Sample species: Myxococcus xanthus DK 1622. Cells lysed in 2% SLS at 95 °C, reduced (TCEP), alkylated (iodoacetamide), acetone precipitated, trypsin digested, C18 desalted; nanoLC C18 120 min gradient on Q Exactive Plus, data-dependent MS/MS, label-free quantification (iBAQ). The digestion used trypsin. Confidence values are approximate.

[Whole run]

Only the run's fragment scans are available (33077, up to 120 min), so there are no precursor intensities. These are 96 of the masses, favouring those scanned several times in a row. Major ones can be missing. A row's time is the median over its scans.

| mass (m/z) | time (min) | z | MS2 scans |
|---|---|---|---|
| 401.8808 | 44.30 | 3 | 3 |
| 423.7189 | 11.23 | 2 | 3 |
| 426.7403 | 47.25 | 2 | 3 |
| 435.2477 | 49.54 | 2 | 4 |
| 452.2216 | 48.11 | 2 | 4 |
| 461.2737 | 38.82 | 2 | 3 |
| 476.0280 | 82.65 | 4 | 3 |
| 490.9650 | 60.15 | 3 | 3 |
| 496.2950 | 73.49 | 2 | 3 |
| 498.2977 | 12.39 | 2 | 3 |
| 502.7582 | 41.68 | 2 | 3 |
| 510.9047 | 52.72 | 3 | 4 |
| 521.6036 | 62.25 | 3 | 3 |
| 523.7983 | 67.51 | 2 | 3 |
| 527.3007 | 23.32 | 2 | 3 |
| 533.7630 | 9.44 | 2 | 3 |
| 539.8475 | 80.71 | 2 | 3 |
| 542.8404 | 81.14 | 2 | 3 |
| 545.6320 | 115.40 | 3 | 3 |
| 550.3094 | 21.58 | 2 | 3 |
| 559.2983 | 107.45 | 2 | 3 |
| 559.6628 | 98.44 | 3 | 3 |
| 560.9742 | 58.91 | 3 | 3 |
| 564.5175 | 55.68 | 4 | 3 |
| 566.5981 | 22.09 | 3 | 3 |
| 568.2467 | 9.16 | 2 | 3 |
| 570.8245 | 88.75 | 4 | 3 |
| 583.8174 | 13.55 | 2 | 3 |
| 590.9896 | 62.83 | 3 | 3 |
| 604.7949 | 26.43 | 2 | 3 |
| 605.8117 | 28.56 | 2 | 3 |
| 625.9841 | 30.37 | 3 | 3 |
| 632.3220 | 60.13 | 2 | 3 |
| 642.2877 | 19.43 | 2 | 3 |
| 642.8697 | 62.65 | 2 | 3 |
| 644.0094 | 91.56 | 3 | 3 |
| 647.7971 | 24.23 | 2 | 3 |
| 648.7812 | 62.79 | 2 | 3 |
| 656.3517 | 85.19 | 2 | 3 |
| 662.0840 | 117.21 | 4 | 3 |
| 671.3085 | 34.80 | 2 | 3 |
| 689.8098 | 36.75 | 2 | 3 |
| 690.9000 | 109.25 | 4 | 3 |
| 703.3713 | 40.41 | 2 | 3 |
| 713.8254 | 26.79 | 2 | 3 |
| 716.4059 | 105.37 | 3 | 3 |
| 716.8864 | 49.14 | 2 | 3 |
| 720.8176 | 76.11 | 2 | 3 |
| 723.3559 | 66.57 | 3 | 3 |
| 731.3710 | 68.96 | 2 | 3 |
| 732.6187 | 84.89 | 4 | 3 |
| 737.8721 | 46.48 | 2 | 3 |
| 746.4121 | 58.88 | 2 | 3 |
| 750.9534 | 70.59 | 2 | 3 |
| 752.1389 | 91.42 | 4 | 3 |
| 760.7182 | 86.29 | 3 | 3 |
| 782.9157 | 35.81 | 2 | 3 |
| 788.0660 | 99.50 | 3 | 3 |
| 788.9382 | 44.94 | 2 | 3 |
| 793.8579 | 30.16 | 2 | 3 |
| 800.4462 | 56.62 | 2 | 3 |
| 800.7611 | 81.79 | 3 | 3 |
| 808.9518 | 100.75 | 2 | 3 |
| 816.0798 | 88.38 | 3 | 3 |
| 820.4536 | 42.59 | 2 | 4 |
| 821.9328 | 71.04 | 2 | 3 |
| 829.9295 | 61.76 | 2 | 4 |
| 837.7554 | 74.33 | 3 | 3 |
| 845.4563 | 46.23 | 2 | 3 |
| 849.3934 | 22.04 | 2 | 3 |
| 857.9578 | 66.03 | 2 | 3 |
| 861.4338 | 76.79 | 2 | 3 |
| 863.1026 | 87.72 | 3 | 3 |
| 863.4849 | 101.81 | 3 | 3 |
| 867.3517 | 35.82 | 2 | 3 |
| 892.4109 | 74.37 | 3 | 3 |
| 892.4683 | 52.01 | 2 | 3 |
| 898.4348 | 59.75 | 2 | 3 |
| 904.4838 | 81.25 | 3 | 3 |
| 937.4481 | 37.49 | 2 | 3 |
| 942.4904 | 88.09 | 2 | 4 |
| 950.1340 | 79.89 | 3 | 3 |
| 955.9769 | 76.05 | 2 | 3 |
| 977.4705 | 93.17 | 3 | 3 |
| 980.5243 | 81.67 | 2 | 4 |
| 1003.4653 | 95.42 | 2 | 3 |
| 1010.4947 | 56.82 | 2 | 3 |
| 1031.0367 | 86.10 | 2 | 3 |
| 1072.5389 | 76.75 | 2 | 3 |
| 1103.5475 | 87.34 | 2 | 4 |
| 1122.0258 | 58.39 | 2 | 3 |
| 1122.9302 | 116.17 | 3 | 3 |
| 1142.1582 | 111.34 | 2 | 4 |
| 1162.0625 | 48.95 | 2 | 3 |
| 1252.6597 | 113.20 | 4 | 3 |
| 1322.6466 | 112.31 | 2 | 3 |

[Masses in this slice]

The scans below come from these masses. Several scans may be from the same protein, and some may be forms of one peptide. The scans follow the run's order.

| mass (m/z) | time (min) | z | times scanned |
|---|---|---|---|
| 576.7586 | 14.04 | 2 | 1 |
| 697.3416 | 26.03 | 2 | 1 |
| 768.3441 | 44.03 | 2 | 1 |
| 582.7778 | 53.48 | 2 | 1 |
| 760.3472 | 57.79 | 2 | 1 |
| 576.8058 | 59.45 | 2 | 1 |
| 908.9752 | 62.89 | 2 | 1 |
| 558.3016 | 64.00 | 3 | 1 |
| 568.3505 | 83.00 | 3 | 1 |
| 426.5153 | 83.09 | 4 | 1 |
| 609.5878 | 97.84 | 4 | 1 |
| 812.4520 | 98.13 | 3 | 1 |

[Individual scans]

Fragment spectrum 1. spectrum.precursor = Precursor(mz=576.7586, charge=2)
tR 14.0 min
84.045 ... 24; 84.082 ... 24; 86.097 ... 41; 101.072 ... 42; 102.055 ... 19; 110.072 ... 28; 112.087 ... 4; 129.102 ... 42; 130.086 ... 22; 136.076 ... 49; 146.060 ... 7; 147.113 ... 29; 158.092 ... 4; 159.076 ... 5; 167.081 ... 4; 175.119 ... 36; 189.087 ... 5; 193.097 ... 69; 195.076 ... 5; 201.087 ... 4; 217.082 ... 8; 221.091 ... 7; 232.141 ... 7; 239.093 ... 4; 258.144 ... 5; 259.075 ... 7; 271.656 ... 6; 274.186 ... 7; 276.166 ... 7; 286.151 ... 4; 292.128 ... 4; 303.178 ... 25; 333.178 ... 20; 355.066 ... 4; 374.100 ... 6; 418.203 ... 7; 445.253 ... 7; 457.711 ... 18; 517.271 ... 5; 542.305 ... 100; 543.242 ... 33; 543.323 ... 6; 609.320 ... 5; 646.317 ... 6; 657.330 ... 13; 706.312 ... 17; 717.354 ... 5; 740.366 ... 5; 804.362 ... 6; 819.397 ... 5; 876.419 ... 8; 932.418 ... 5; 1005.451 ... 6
Best hit: GYQM(ox)DPGNVR, very strong
Protein: Delta-aminolevulinic acid dehydratase (hemB, Q1D4Z5)
Ions assigned: 84.045 = Q-17 immonium, 101.072 = Q immonium, 112.087 = R-17 immonium, 136.076 = Y immonium, 158.092 = y1-17, 175.119 = y1, 193.097 = a2, 221.091 = b2, 271.656 = y5^2+, 274.186 = y2, 445.253 = y4, 457.711 = y8-18^2+, 542.305 = y5, 657.330 = y6, 740.366 = y7-64, 804.362 = y7, 932.418 = y8

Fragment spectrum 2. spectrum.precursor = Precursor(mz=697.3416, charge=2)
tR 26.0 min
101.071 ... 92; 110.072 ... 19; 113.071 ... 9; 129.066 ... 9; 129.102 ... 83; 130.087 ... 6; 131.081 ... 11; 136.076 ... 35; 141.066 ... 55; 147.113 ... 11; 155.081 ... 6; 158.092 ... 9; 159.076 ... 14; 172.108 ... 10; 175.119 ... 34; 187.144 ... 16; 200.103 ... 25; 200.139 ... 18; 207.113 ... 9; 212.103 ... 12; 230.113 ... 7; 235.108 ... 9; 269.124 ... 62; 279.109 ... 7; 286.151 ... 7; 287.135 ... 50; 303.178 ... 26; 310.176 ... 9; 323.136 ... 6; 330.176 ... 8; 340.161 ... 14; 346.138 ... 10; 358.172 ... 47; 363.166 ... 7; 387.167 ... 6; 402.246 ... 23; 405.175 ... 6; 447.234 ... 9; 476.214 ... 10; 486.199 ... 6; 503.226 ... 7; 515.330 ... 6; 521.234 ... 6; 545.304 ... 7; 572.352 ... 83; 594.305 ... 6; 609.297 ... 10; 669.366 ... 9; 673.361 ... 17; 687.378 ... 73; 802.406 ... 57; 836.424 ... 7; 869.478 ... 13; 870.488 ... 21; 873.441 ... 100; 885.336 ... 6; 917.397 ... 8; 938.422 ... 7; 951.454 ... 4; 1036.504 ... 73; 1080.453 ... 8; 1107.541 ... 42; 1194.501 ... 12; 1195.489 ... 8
Best hit: GTQAYADDGIVQR, very strong
Protein: Delta-aminolevulinic acid dehydratase (hemB, Q1D4Z5)
Ions assigned: 101.071 = Q immonium, 131.081 = a2, 136.076 = Y immonium, 141.066 = b2-18, 158.092 = y1-17, 159.076 = b2, 172.108 = internal QA-28, 175.119 = y1, 200.103 = internal QA, 207.113 = internal AY-28, 212.103 = internal TQ-18, 230.113 = internal TQ, 235.108 = internal AY, 269.124 = b3-18, 286.151 = y2-17, 287.135 = b3, 303.178 = y2, 330.176 = a4, 340.161 = b4-18, 358.172 = b4, 363.166 = internal QAY, 402.246 = y3, 503.226 = b5-18, 515.330 = y4, 521.234 = b5, 572.352 = y5, 609.297 = y11-18^2+, 669.366 = y6-18, 687.378 = y6, 802.406 = y7, 873.441 = y8, 1036.504 = y9, 1107.541 = y10

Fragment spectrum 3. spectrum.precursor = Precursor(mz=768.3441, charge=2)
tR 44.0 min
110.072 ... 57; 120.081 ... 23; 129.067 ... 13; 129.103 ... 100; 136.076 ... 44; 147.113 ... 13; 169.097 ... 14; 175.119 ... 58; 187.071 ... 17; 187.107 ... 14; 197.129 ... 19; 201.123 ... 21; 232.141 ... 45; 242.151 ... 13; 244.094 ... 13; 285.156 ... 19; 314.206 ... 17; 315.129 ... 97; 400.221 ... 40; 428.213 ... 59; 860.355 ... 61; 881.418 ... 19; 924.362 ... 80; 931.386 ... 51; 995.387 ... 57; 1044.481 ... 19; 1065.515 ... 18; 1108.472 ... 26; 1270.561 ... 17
Best hit: AGADIIAPSDM(ox)MDGR, weak / AGADIIAPSDMM(ox)DGR, weak
These differ only in where the modification sits.
Protein: Delta-aminolevulinic acid dehydratase (hemB, Q1D4Z5)
Ions assigned for the first candidate: 129.067 = b2, 169.097 = internal AP, 175.119 = y1, 187.071 = internal AD, 232.141 = y2, 244.094 = internal GAD, 315.129 = b4, 400.221 = a5, 428.213 = b5, 860.355 = y8-64, 924.362 = y8, 931.386 = y9-64, 995.387 = y9, 1044.481 = y10-64, 1108.472 = y10

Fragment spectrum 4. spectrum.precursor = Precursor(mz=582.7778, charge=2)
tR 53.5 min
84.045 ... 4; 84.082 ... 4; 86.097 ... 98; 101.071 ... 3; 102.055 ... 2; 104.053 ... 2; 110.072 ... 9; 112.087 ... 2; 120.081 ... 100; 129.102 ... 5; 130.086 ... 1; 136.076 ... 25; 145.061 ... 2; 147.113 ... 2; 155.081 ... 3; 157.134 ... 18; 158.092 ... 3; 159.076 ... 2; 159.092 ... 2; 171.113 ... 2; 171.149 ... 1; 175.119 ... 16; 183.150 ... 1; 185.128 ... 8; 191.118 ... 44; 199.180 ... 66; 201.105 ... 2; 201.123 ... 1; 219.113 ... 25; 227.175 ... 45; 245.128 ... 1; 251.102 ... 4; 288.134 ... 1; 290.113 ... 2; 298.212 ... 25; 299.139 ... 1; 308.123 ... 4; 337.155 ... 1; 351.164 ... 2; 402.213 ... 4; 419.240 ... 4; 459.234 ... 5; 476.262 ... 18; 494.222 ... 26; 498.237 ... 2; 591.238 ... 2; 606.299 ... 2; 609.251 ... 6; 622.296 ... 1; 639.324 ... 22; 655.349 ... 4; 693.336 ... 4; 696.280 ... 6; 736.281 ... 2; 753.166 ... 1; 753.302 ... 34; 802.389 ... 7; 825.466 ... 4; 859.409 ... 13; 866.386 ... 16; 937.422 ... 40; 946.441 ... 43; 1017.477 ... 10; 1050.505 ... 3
Best hit: FASGYYGPFR, very strong
Protein: Delta-aminolevulinic acid dehydratase (hemB, Q1D4Z5)
Ions assigned: 112.087 = R-17 immonium, 120.081 = F immonium, 136.076 = Y immonium, 145.061 = internal SG, 155.081 = internal GP, 158.092 = y1-17, 159.076 = internal AS, 175.119 = y1, 191.118 = a2, 201.105 = b2-18, 219.113 = b2, 245.128 = internal PF, 288.134 = b3-18, 290.113 = internal SGY-18, 308.123 = internal SGY, 402.213 = y3-17, 419.240 = y3, 459.234 = y4-17, 476.262 = y4, 622.296 = y5-17, 639.324 = y5, 802.389 = y6, 859.409 = y7, 946.441 = y8, 1017.477 = y9
Looks chimeric with: IIAIGSDGMMR (2+), giving 227.175 = b2, 298.212 = b3, 494.222 = y4, 609.251 = y5, 696.280 = y6, 753.302 = y7, 866.386 = y8, 937.422 = y9, 1050.505 = y10

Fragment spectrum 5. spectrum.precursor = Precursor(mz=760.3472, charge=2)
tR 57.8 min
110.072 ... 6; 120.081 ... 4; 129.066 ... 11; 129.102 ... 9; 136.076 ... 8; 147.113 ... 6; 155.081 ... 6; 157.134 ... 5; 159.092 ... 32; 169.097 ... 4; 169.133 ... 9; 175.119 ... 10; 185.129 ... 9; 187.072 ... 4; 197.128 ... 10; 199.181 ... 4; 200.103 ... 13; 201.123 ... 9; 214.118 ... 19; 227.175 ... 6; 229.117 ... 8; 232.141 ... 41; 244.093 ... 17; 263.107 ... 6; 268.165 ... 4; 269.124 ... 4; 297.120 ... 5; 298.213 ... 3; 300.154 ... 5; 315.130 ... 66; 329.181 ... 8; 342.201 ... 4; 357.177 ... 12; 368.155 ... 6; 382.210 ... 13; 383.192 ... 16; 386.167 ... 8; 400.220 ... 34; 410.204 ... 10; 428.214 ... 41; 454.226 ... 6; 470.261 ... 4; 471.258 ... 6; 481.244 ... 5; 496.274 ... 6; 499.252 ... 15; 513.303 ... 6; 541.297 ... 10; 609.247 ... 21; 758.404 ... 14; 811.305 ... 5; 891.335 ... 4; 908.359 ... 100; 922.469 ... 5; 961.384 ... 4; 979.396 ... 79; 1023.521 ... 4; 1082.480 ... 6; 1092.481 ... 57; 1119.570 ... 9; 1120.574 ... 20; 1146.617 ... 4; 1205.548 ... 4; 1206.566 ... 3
Best hit: AGADIIAPSDMMDGR, very strong
Protein: Delta-aminolevulinic acid dehydratase (hemB, Q1D4Z5)
Ions assigned: 129.066 = b2, 157.134 = internal IA-28, 169.097 = internal AP, 175.119 = y1, 185.129 = internal IA, 187.072 = internal AD, 199.181 = internal II-28, 200.103 = b3, 201.123 = internal DI-28, 227.175 = internal II, 229.117 = internal DI, 232.141 = y2, 244.093 = internal GAD, 297.120 = b4-18, 298.213 = internal IIA, 300.154 = internal ADI, 315.130 = b4, 342.201 = internal DII, 357.177 = internal GADI, 400.220 = a5, 410.204 = b5-18, 428.214 = b5, 513.303 = a6, 541.297 = b6, 609.247 = y5, 811.305 = y7, 891.335 = y8-17, 908.359 = y8, 961.384 = y9-18, 979.396 = y9, 1092.481 = y10

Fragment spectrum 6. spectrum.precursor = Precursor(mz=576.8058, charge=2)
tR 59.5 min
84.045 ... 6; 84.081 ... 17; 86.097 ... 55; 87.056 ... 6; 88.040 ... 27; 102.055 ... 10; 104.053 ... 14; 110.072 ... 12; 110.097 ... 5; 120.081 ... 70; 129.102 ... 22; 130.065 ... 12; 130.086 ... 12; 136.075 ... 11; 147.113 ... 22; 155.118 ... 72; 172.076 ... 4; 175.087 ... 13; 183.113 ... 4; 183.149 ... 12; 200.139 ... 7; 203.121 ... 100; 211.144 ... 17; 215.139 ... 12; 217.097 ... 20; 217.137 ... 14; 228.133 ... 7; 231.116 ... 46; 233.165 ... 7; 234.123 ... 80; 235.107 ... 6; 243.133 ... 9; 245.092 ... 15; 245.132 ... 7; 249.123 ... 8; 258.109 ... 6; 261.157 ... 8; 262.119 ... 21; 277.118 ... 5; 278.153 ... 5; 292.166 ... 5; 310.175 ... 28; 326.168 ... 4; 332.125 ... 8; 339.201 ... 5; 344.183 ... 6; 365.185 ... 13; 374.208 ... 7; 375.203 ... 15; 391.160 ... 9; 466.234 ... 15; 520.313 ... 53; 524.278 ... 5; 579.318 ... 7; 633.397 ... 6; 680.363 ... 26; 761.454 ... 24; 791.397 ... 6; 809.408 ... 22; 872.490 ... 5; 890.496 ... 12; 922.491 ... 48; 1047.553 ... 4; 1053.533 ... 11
Best hit: VMLETLTSMK, very strong
Protein: Delta-aminolevulinic acid dehydratase (hemB, Q1D4Z5)
Ions assigned: 84.045 = E-18 immonium, 84.081 = K-17 immonium, 86.097 = L/I immonium, 102.055 = E immonium, 104.053 = M immonium, 129.102 = y1-18, 130.086 = y1-17, 147.113 = y1, 203.121 = a2, 231.116 = b2, 278.153 = y2, 344.183 = internal LET, 365.185 = y3, 466.234 = y4, 579.318 = y5, 680.363 = y6, 791.397 = y7-18, 809.408 = y7, 922.491 = y8, 1053.533 = y9

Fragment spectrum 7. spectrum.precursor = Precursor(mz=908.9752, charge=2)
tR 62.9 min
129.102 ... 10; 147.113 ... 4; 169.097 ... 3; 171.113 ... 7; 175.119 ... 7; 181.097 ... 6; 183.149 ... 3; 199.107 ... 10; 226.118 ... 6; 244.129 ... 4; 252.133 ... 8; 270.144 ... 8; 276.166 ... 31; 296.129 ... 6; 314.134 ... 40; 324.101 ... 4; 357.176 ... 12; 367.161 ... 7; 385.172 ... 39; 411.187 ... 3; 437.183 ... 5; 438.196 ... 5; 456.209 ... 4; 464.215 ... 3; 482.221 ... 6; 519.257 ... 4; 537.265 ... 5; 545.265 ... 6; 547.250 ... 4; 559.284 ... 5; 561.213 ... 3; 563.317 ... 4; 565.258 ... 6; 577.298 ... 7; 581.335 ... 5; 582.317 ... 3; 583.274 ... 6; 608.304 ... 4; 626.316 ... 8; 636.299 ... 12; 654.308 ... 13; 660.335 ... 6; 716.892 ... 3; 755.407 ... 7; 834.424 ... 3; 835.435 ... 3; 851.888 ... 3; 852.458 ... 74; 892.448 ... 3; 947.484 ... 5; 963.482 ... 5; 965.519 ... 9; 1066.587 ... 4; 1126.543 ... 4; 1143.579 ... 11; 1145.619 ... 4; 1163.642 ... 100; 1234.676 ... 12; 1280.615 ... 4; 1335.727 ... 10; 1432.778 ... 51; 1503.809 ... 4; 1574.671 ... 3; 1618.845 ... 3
Best hit: PTDAPTAPTLPPLGPDTR, strong
Ions assigned: 169.097 = internal AP, 171.113 = a2, 175.119 = y1, 181.097 = b2-18, 199.107 = b2, 252.133 = internal APT-18, 270.144 = internal APT, 276.166 = y2, 314.134 = b3, 357.176 = a4, 367.161 = b4-18, 385.172 = b4, 464.215 = b5-18, 482.221 = b5, 545.265 = y5, 565.258 = b6-18, 582.317 = y11^2+, 583.274 = b6, 626.316 = a7, 636.299 = b7-18, 654.308 = b7, 716.892 = y14^2+, 755.407 = y7, 835.435 = y8-17, 852.458 = y8, 947.484 = b10-18, 1066.587 = y10, 1145.619 = y11-18, 1163.642 = y11, 1234.676 = y12, 1335.727 = y13, 1432.778 = y14, 1503.809 = y15, 1618.845 = y16
Looks chimeric with: DKSDDMYASIDLAMDK (2+), giving 147.113 = y1, 244.129 = b2, 561.213 = b5, 577.298 = y5, 892.448 = y8, 963.482 = y9, 1126.543 = y10, 1574.671 = y14

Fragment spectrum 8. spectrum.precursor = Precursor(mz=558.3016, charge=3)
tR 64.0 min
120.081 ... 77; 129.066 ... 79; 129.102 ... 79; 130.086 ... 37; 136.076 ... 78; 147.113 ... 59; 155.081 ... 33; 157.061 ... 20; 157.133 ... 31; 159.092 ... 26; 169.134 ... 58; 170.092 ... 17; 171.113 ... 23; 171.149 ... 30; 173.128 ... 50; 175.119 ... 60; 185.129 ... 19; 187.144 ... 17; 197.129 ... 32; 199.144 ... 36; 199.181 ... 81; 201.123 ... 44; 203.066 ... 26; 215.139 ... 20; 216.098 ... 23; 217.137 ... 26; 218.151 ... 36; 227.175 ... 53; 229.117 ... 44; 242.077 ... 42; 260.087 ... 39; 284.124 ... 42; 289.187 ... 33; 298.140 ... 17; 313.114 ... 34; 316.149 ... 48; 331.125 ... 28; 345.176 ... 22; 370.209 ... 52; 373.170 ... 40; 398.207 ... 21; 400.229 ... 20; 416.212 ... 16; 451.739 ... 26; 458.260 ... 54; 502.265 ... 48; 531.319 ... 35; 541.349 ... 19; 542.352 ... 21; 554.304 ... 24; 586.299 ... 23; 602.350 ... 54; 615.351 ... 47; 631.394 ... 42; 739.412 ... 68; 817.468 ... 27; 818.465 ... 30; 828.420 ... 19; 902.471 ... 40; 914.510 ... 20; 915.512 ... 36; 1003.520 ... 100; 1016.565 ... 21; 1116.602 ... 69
Best hit: AGSDLIITYHALEAAK, very strong
Protein: Delta-aminolevulinic acid dehydratase (hemB, Q1D4Z5)
Ions assigned: 129.066 = b2, 129.102 = y1-18, 130.086 = y1-17, 136.076 = Y immonium, 147.113 = y1, 201.123 = y2-17, 216.098 = b3, 218.151 = y2, 242.077 = internal GSD-18, 260.087 = internal GSD, 289.187 = y3, 298.140 = internal SDL-18, 313.114 = b4-18, 316.149 = internal SDL, 331.125 = b4, 370.209 = y7^2+, 373.170 = internal GSDL, 451.739 = y8^2+, 502.265 = y9^2+, 531.319 = y5, 602.350 = y6, 615.351 = y11^2+, 739.412 = y7, 902.471 = y8, 1003.520 = y9, 1116.602 = y10

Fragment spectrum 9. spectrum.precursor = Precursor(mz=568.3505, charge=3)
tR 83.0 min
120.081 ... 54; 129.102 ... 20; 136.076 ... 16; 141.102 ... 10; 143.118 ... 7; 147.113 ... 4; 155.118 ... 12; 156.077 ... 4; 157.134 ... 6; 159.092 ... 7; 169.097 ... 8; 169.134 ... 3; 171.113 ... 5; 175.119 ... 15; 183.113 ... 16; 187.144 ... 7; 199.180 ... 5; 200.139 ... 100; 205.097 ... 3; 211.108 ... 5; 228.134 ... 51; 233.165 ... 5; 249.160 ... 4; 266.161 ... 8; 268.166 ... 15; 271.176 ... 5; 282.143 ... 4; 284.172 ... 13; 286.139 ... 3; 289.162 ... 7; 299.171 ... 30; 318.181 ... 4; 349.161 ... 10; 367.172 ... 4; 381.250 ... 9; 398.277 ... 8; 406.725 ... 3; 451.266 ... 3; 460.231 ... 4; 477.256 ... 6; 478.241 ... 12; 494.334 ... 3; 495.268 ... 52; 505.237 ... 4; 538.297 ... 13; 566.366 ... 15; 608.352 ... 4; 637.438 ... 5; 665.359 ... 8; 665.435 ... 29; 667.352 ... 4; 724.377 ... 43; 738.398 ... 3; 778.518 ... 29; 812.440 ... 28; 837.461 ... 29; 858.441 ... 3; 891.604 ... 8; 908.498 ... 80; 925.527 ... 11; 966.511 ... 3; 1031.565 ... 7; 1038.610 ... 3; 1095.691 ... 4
Best hit: KLGVPAVLLFGIPNHK, very strong
Protein: Delta-aminolevulinic acid dehydratase (hemB, Q1D4Z5)
Ions assigned: 120.081 = F immonium, 129.102 = y1-18, 141.102 = b3-18^2+, 143.118 = internal LG-28, 147.113 = y1, 169.097 = internal PA, 171.113 = internal LG, 205.097 = internal FG, 266.161 = y2-18, 268.166 = internal VPA, 284.172 = y2, 318.181 = internal LFG, 349.161 = internal PNH, 381.250 = b4-17, 398.277 = b4, 406.725 = y7^2+, 477.256 = y4-18, 478.241 = y4-17, 494.334 = internal PAVLL, 495.268 = y4, 566.366 = b6, 608.352 = y5, 637.438 = a7, 665.435 = b7, 778.518 = b8, 812.440 = y7, 891.604 = b9, 908.498 = y8-17, 925.527 = y8, 1038.610 = y9, 1095.691 = b11
Looks chimeric with: NIAIWSYIR (2+), giving 175.119 = y1, 228.134 = b2, 299.171 = b3, 451.266 = y3, 538.297 = y4, 724.377 = y5, 837.461 = y6

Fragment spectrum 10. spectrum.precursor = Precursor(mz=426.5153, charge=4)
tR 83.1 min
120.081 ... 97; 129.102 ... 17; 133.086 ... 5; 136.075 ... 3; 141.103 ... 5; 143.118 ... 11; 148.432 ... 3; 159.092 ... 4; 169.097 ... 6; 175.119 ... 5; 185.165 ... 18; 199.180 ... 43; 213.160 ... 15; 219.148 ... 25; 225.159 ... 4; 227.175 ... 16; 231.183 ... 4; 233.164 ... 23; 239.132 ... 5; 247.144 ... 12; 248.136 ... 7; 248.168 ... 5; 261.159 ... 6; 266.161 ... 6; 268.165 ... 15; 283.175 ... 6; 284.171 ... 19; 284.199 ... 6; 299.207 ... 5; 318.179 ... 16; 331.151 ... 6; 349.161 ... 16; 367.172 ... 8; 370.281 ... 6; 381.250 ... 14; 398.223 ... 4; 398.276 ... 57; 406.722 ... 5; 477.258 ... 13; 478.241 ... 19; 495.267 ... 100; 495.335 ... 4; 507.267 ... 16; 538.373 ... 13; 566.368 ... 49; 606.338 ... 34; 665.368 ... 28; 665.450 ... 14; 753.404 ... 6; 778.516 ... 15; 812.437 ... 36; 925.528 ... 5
Same neutral mass as scan 9, at another charge and at about the same time. Recurring here: that scan's b4, b6, b8, y2, y4, y7, y7^2+ and y8.
Best hit: KLGVPAVLLFGIPNHK, very strong
Protein: Delta-aminolevulinic acid dehydratase (hemB, Q1D4Z5)
Ions assigned: 120.081 = F immonium, 129.102 = y1-18, 141.103 = b3-18^2+, 169.097 = internal PA, 185.165 = internal VL-28, 199.180 = internal LL-28, 213.160 = internal VL, 225.159 = b2-17, 227.175 = internal LL, 233.164 = internal LF-28, 248.136 = y4^2+, 248.168 = b5^2+, 261.159 = internal LF, 266.161 = y2-18, 268.165 = internal VPA, 284.171 = y2, 284.199 = internal AVL, 299.207 = b3, 318.179 = internal LFG, 349.161 = internal PNH, 370.281 = a4, 381.250 = b4-17, 398.276 = b4, 406.722 = y7^2+, 477.258 = y4-18, 478.241 = y4-17, 495.267 = y4, 495.335 = b5, 538.373 = a6, 566.368 = b6, 665.368 = y6, 778.516 = b8, 812.437 = y7, 925.528 = y8

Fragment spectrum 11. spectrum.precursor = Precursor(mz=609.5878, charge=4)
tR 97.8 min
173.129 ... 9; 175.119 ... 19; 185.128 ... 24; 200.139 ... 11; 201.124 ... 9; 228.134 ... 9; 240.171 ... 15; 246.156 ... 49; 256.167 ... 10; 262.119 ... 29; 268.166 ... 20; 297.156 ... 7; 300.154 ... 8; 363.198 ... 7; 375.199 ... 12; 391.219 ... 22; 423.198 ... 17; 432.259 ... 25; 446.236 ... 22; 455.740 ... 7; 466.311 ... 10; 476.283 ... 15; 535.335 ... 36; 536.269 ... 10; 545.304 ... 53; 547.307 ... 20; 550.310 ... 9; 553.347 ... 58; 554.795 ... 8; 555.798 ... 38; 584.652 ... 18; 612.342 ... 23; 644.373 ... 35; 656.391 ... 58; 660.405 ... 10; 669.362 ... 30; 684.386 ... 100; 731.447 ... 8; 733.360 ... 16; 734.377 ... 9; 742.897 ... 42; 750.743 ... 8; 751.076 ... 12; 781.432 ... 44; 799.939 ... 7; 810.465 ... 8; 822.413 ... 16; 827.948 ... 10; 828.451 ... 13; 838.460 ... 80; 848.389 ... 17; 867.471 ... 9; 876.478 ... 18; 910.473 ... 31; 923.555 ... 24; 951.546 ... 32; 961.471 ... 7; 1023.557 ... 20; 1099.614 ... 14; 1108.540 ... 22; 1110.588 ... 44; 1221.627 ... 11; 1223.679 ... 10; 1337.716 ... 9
Best hit: RPIVSMPGIFNLSLEHVVAEAR, very strong
Protein: Delta-aminolevulinic acid dehydratase (hemB, Q1D4Z5)
Ions assigned: 173.129 = internal LS-28, 175.119 = y1, 200.139 = internal NL-28, 201.124 = internal LS, 228.134 = internal NL, 246.156 = y2, 262.119 = internal FN, 268.166 = internal PGI, 375.199 = y3, 391.219 = b7^2+, 446.236 = y4, 455.740 = y8^2+, 466.311 = b4, 535.335 = b5-18, 545.304 = y5, 553.347 = b5, 555.798 = y10^2+, 584.652 = y16^3+, 612.342 = y11^2+, 644.373 = y6, 656.391 = a6, 669.362 = y12^2+, 684.386 = b6, 734.377 = y13-17^2+, 742.897 = y13^2+, 781.432 = b7, 810.465 = a8, 827.948 = b15^2+, 828.451 = b15^2+ isotope, 838.460 = b8, 867.471 = y16-18^2+, 876.478 = y16^2+, 910.473 = y8, 923.555 = a9, 951.546 = b9, 1023.557 = y9, 1110.588 = y10, 1223.679 = y11, 1337.716 = y12
Looks chimeric with: AIDVAHIFIDWDGTVR (3+), giving 185.128 = b2, 300.154 = b3, 432.259 = y4, 733.360 = y6, 848.389 = y7, 961.471 = y8, 1108.540 = y9, 1221.627 = y10

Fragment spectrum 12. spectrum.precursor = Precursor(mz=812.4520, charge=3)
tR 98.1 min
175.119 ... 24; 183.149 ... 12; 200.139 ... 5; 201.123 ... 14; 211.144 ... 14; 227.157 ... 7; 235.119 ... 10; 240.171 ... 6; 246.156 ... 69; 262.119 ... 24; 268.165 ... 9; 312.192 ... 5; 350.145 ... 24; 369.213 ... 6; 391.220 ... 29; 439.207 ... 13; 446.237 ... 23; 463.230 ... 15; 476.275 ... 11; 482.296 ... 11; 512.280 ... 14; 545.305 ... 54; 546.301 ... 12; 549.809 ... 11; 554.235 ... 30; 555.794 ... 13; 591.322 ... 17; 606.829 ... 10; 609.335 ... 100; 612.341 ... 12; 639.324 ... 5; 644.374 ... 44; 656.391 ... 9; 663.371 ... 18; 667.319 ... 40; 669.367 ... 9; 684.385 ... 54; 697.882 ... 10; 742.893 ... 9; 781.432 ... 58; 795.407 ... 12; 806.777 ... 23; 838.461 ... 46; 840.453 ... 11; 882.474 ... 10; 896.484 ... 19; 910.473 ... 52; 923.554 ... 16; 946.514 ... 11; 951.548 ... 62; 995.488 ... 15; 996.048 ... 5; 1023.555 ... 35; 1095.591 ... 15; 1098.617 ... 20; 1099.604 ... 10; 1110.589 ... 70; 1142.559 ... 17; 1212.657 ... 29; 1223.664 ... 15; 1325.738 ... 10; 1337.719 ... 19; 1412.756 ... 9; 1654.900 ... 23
Same neutral mass as scan 11, at another charge and at about the same time. Recurring here: that scan's y9, y10, y10^2+, y11, y11^2+, y12, y12^2+ and y13^2+.
Best hit: RPIVSMPGIFNLSLEHVVAEAR, strong
Protein: Delta-aminolevulinic acid dehydratase (hemB, Q1D4Z5)
Ions assigned: 175.119 = y1, 183.149 = internal PI-28, 201.123 = internal LS, 211.144 = internal PI, 246.156 = y2, 262.119 = internal FN, 268.165 = internal PGI, 391.220 = b7^2+, 446.237 = y4, 476.275 = b9^2+, 512.280 = y9^2+, 545.305 = y5, 549.809 = b10^2+, 555.794 = y10^2+, 606.829 = b11^2+, 612.341 = y11^2+, 644.374 = y6, 656.391 = a6, 663.371 = b12^2+, 669.367 = y12^2+, 684.385 = b6, 697.882 = b13-18^2+, 742.893 = y13^2+, 781.432 = b7, 806.777 = parent-17^3+, 838.461 = b8, 896.484 = b16^2+, 910.473 = y8, 923.554 = a9, 951.548 = b9, 1023.555 = y9, 1095.591 = b20^2+, 1098.617 = b10, 1110.589 = y10, 1212.657 = b11, 1223.664 = y11, 1325.738 = b12, 1337.719 = y12, 1412.756 = b13, 1654.900 = b15

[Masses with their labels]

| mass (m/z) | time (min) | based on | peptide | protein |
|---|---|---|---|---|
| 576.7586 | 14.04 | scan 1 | GYQM(ox)DPGNVR | hemB |
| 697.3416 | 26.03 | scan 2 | GTQAYADDGIVQR | hemB |
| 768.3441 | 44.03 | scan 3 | AGADIIAPSDM(ox)MDGR (site uncertain) | hemB |
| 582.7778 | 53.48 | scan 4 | FASGYYGPFR | hemB |
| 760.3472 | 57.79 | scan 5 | AGADIIAPSDMMDGR | hemB |
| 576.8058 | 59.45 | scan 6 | VMLETLTSMK | hemB |
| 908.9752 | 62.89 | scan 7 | PTDAPTAPTLPPLGPDTR | - |
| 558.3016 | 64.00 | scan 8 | AGSDLIITYHALEAAK | hemB |
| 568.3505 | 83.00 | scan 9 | KLGVPAVLLFGIPNHK | hemB |
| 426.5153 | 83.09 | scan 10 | KLGVPAVLLFGIPNHK | hemB |
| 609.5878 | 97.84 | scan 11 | RPIVSMPGIFNLSLEHVVAEAR | hemB |
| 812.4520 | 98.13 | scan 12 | RPIVSMPGIFNLSLEHVVAEAR | hemB |

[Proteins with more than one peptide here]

- Scans 1, 2, 3, 4, 5, 6, 8, 9, 10, 11 and 12: 8 peptides of Delta-aminolevulinic acid dehydratase (hemB, Q1D4Z5). These scans cover residues 58-79, 83-98, 102-114, 170-184, 209-218, 232-241, 307-316 and 318-333 of its 335 residues.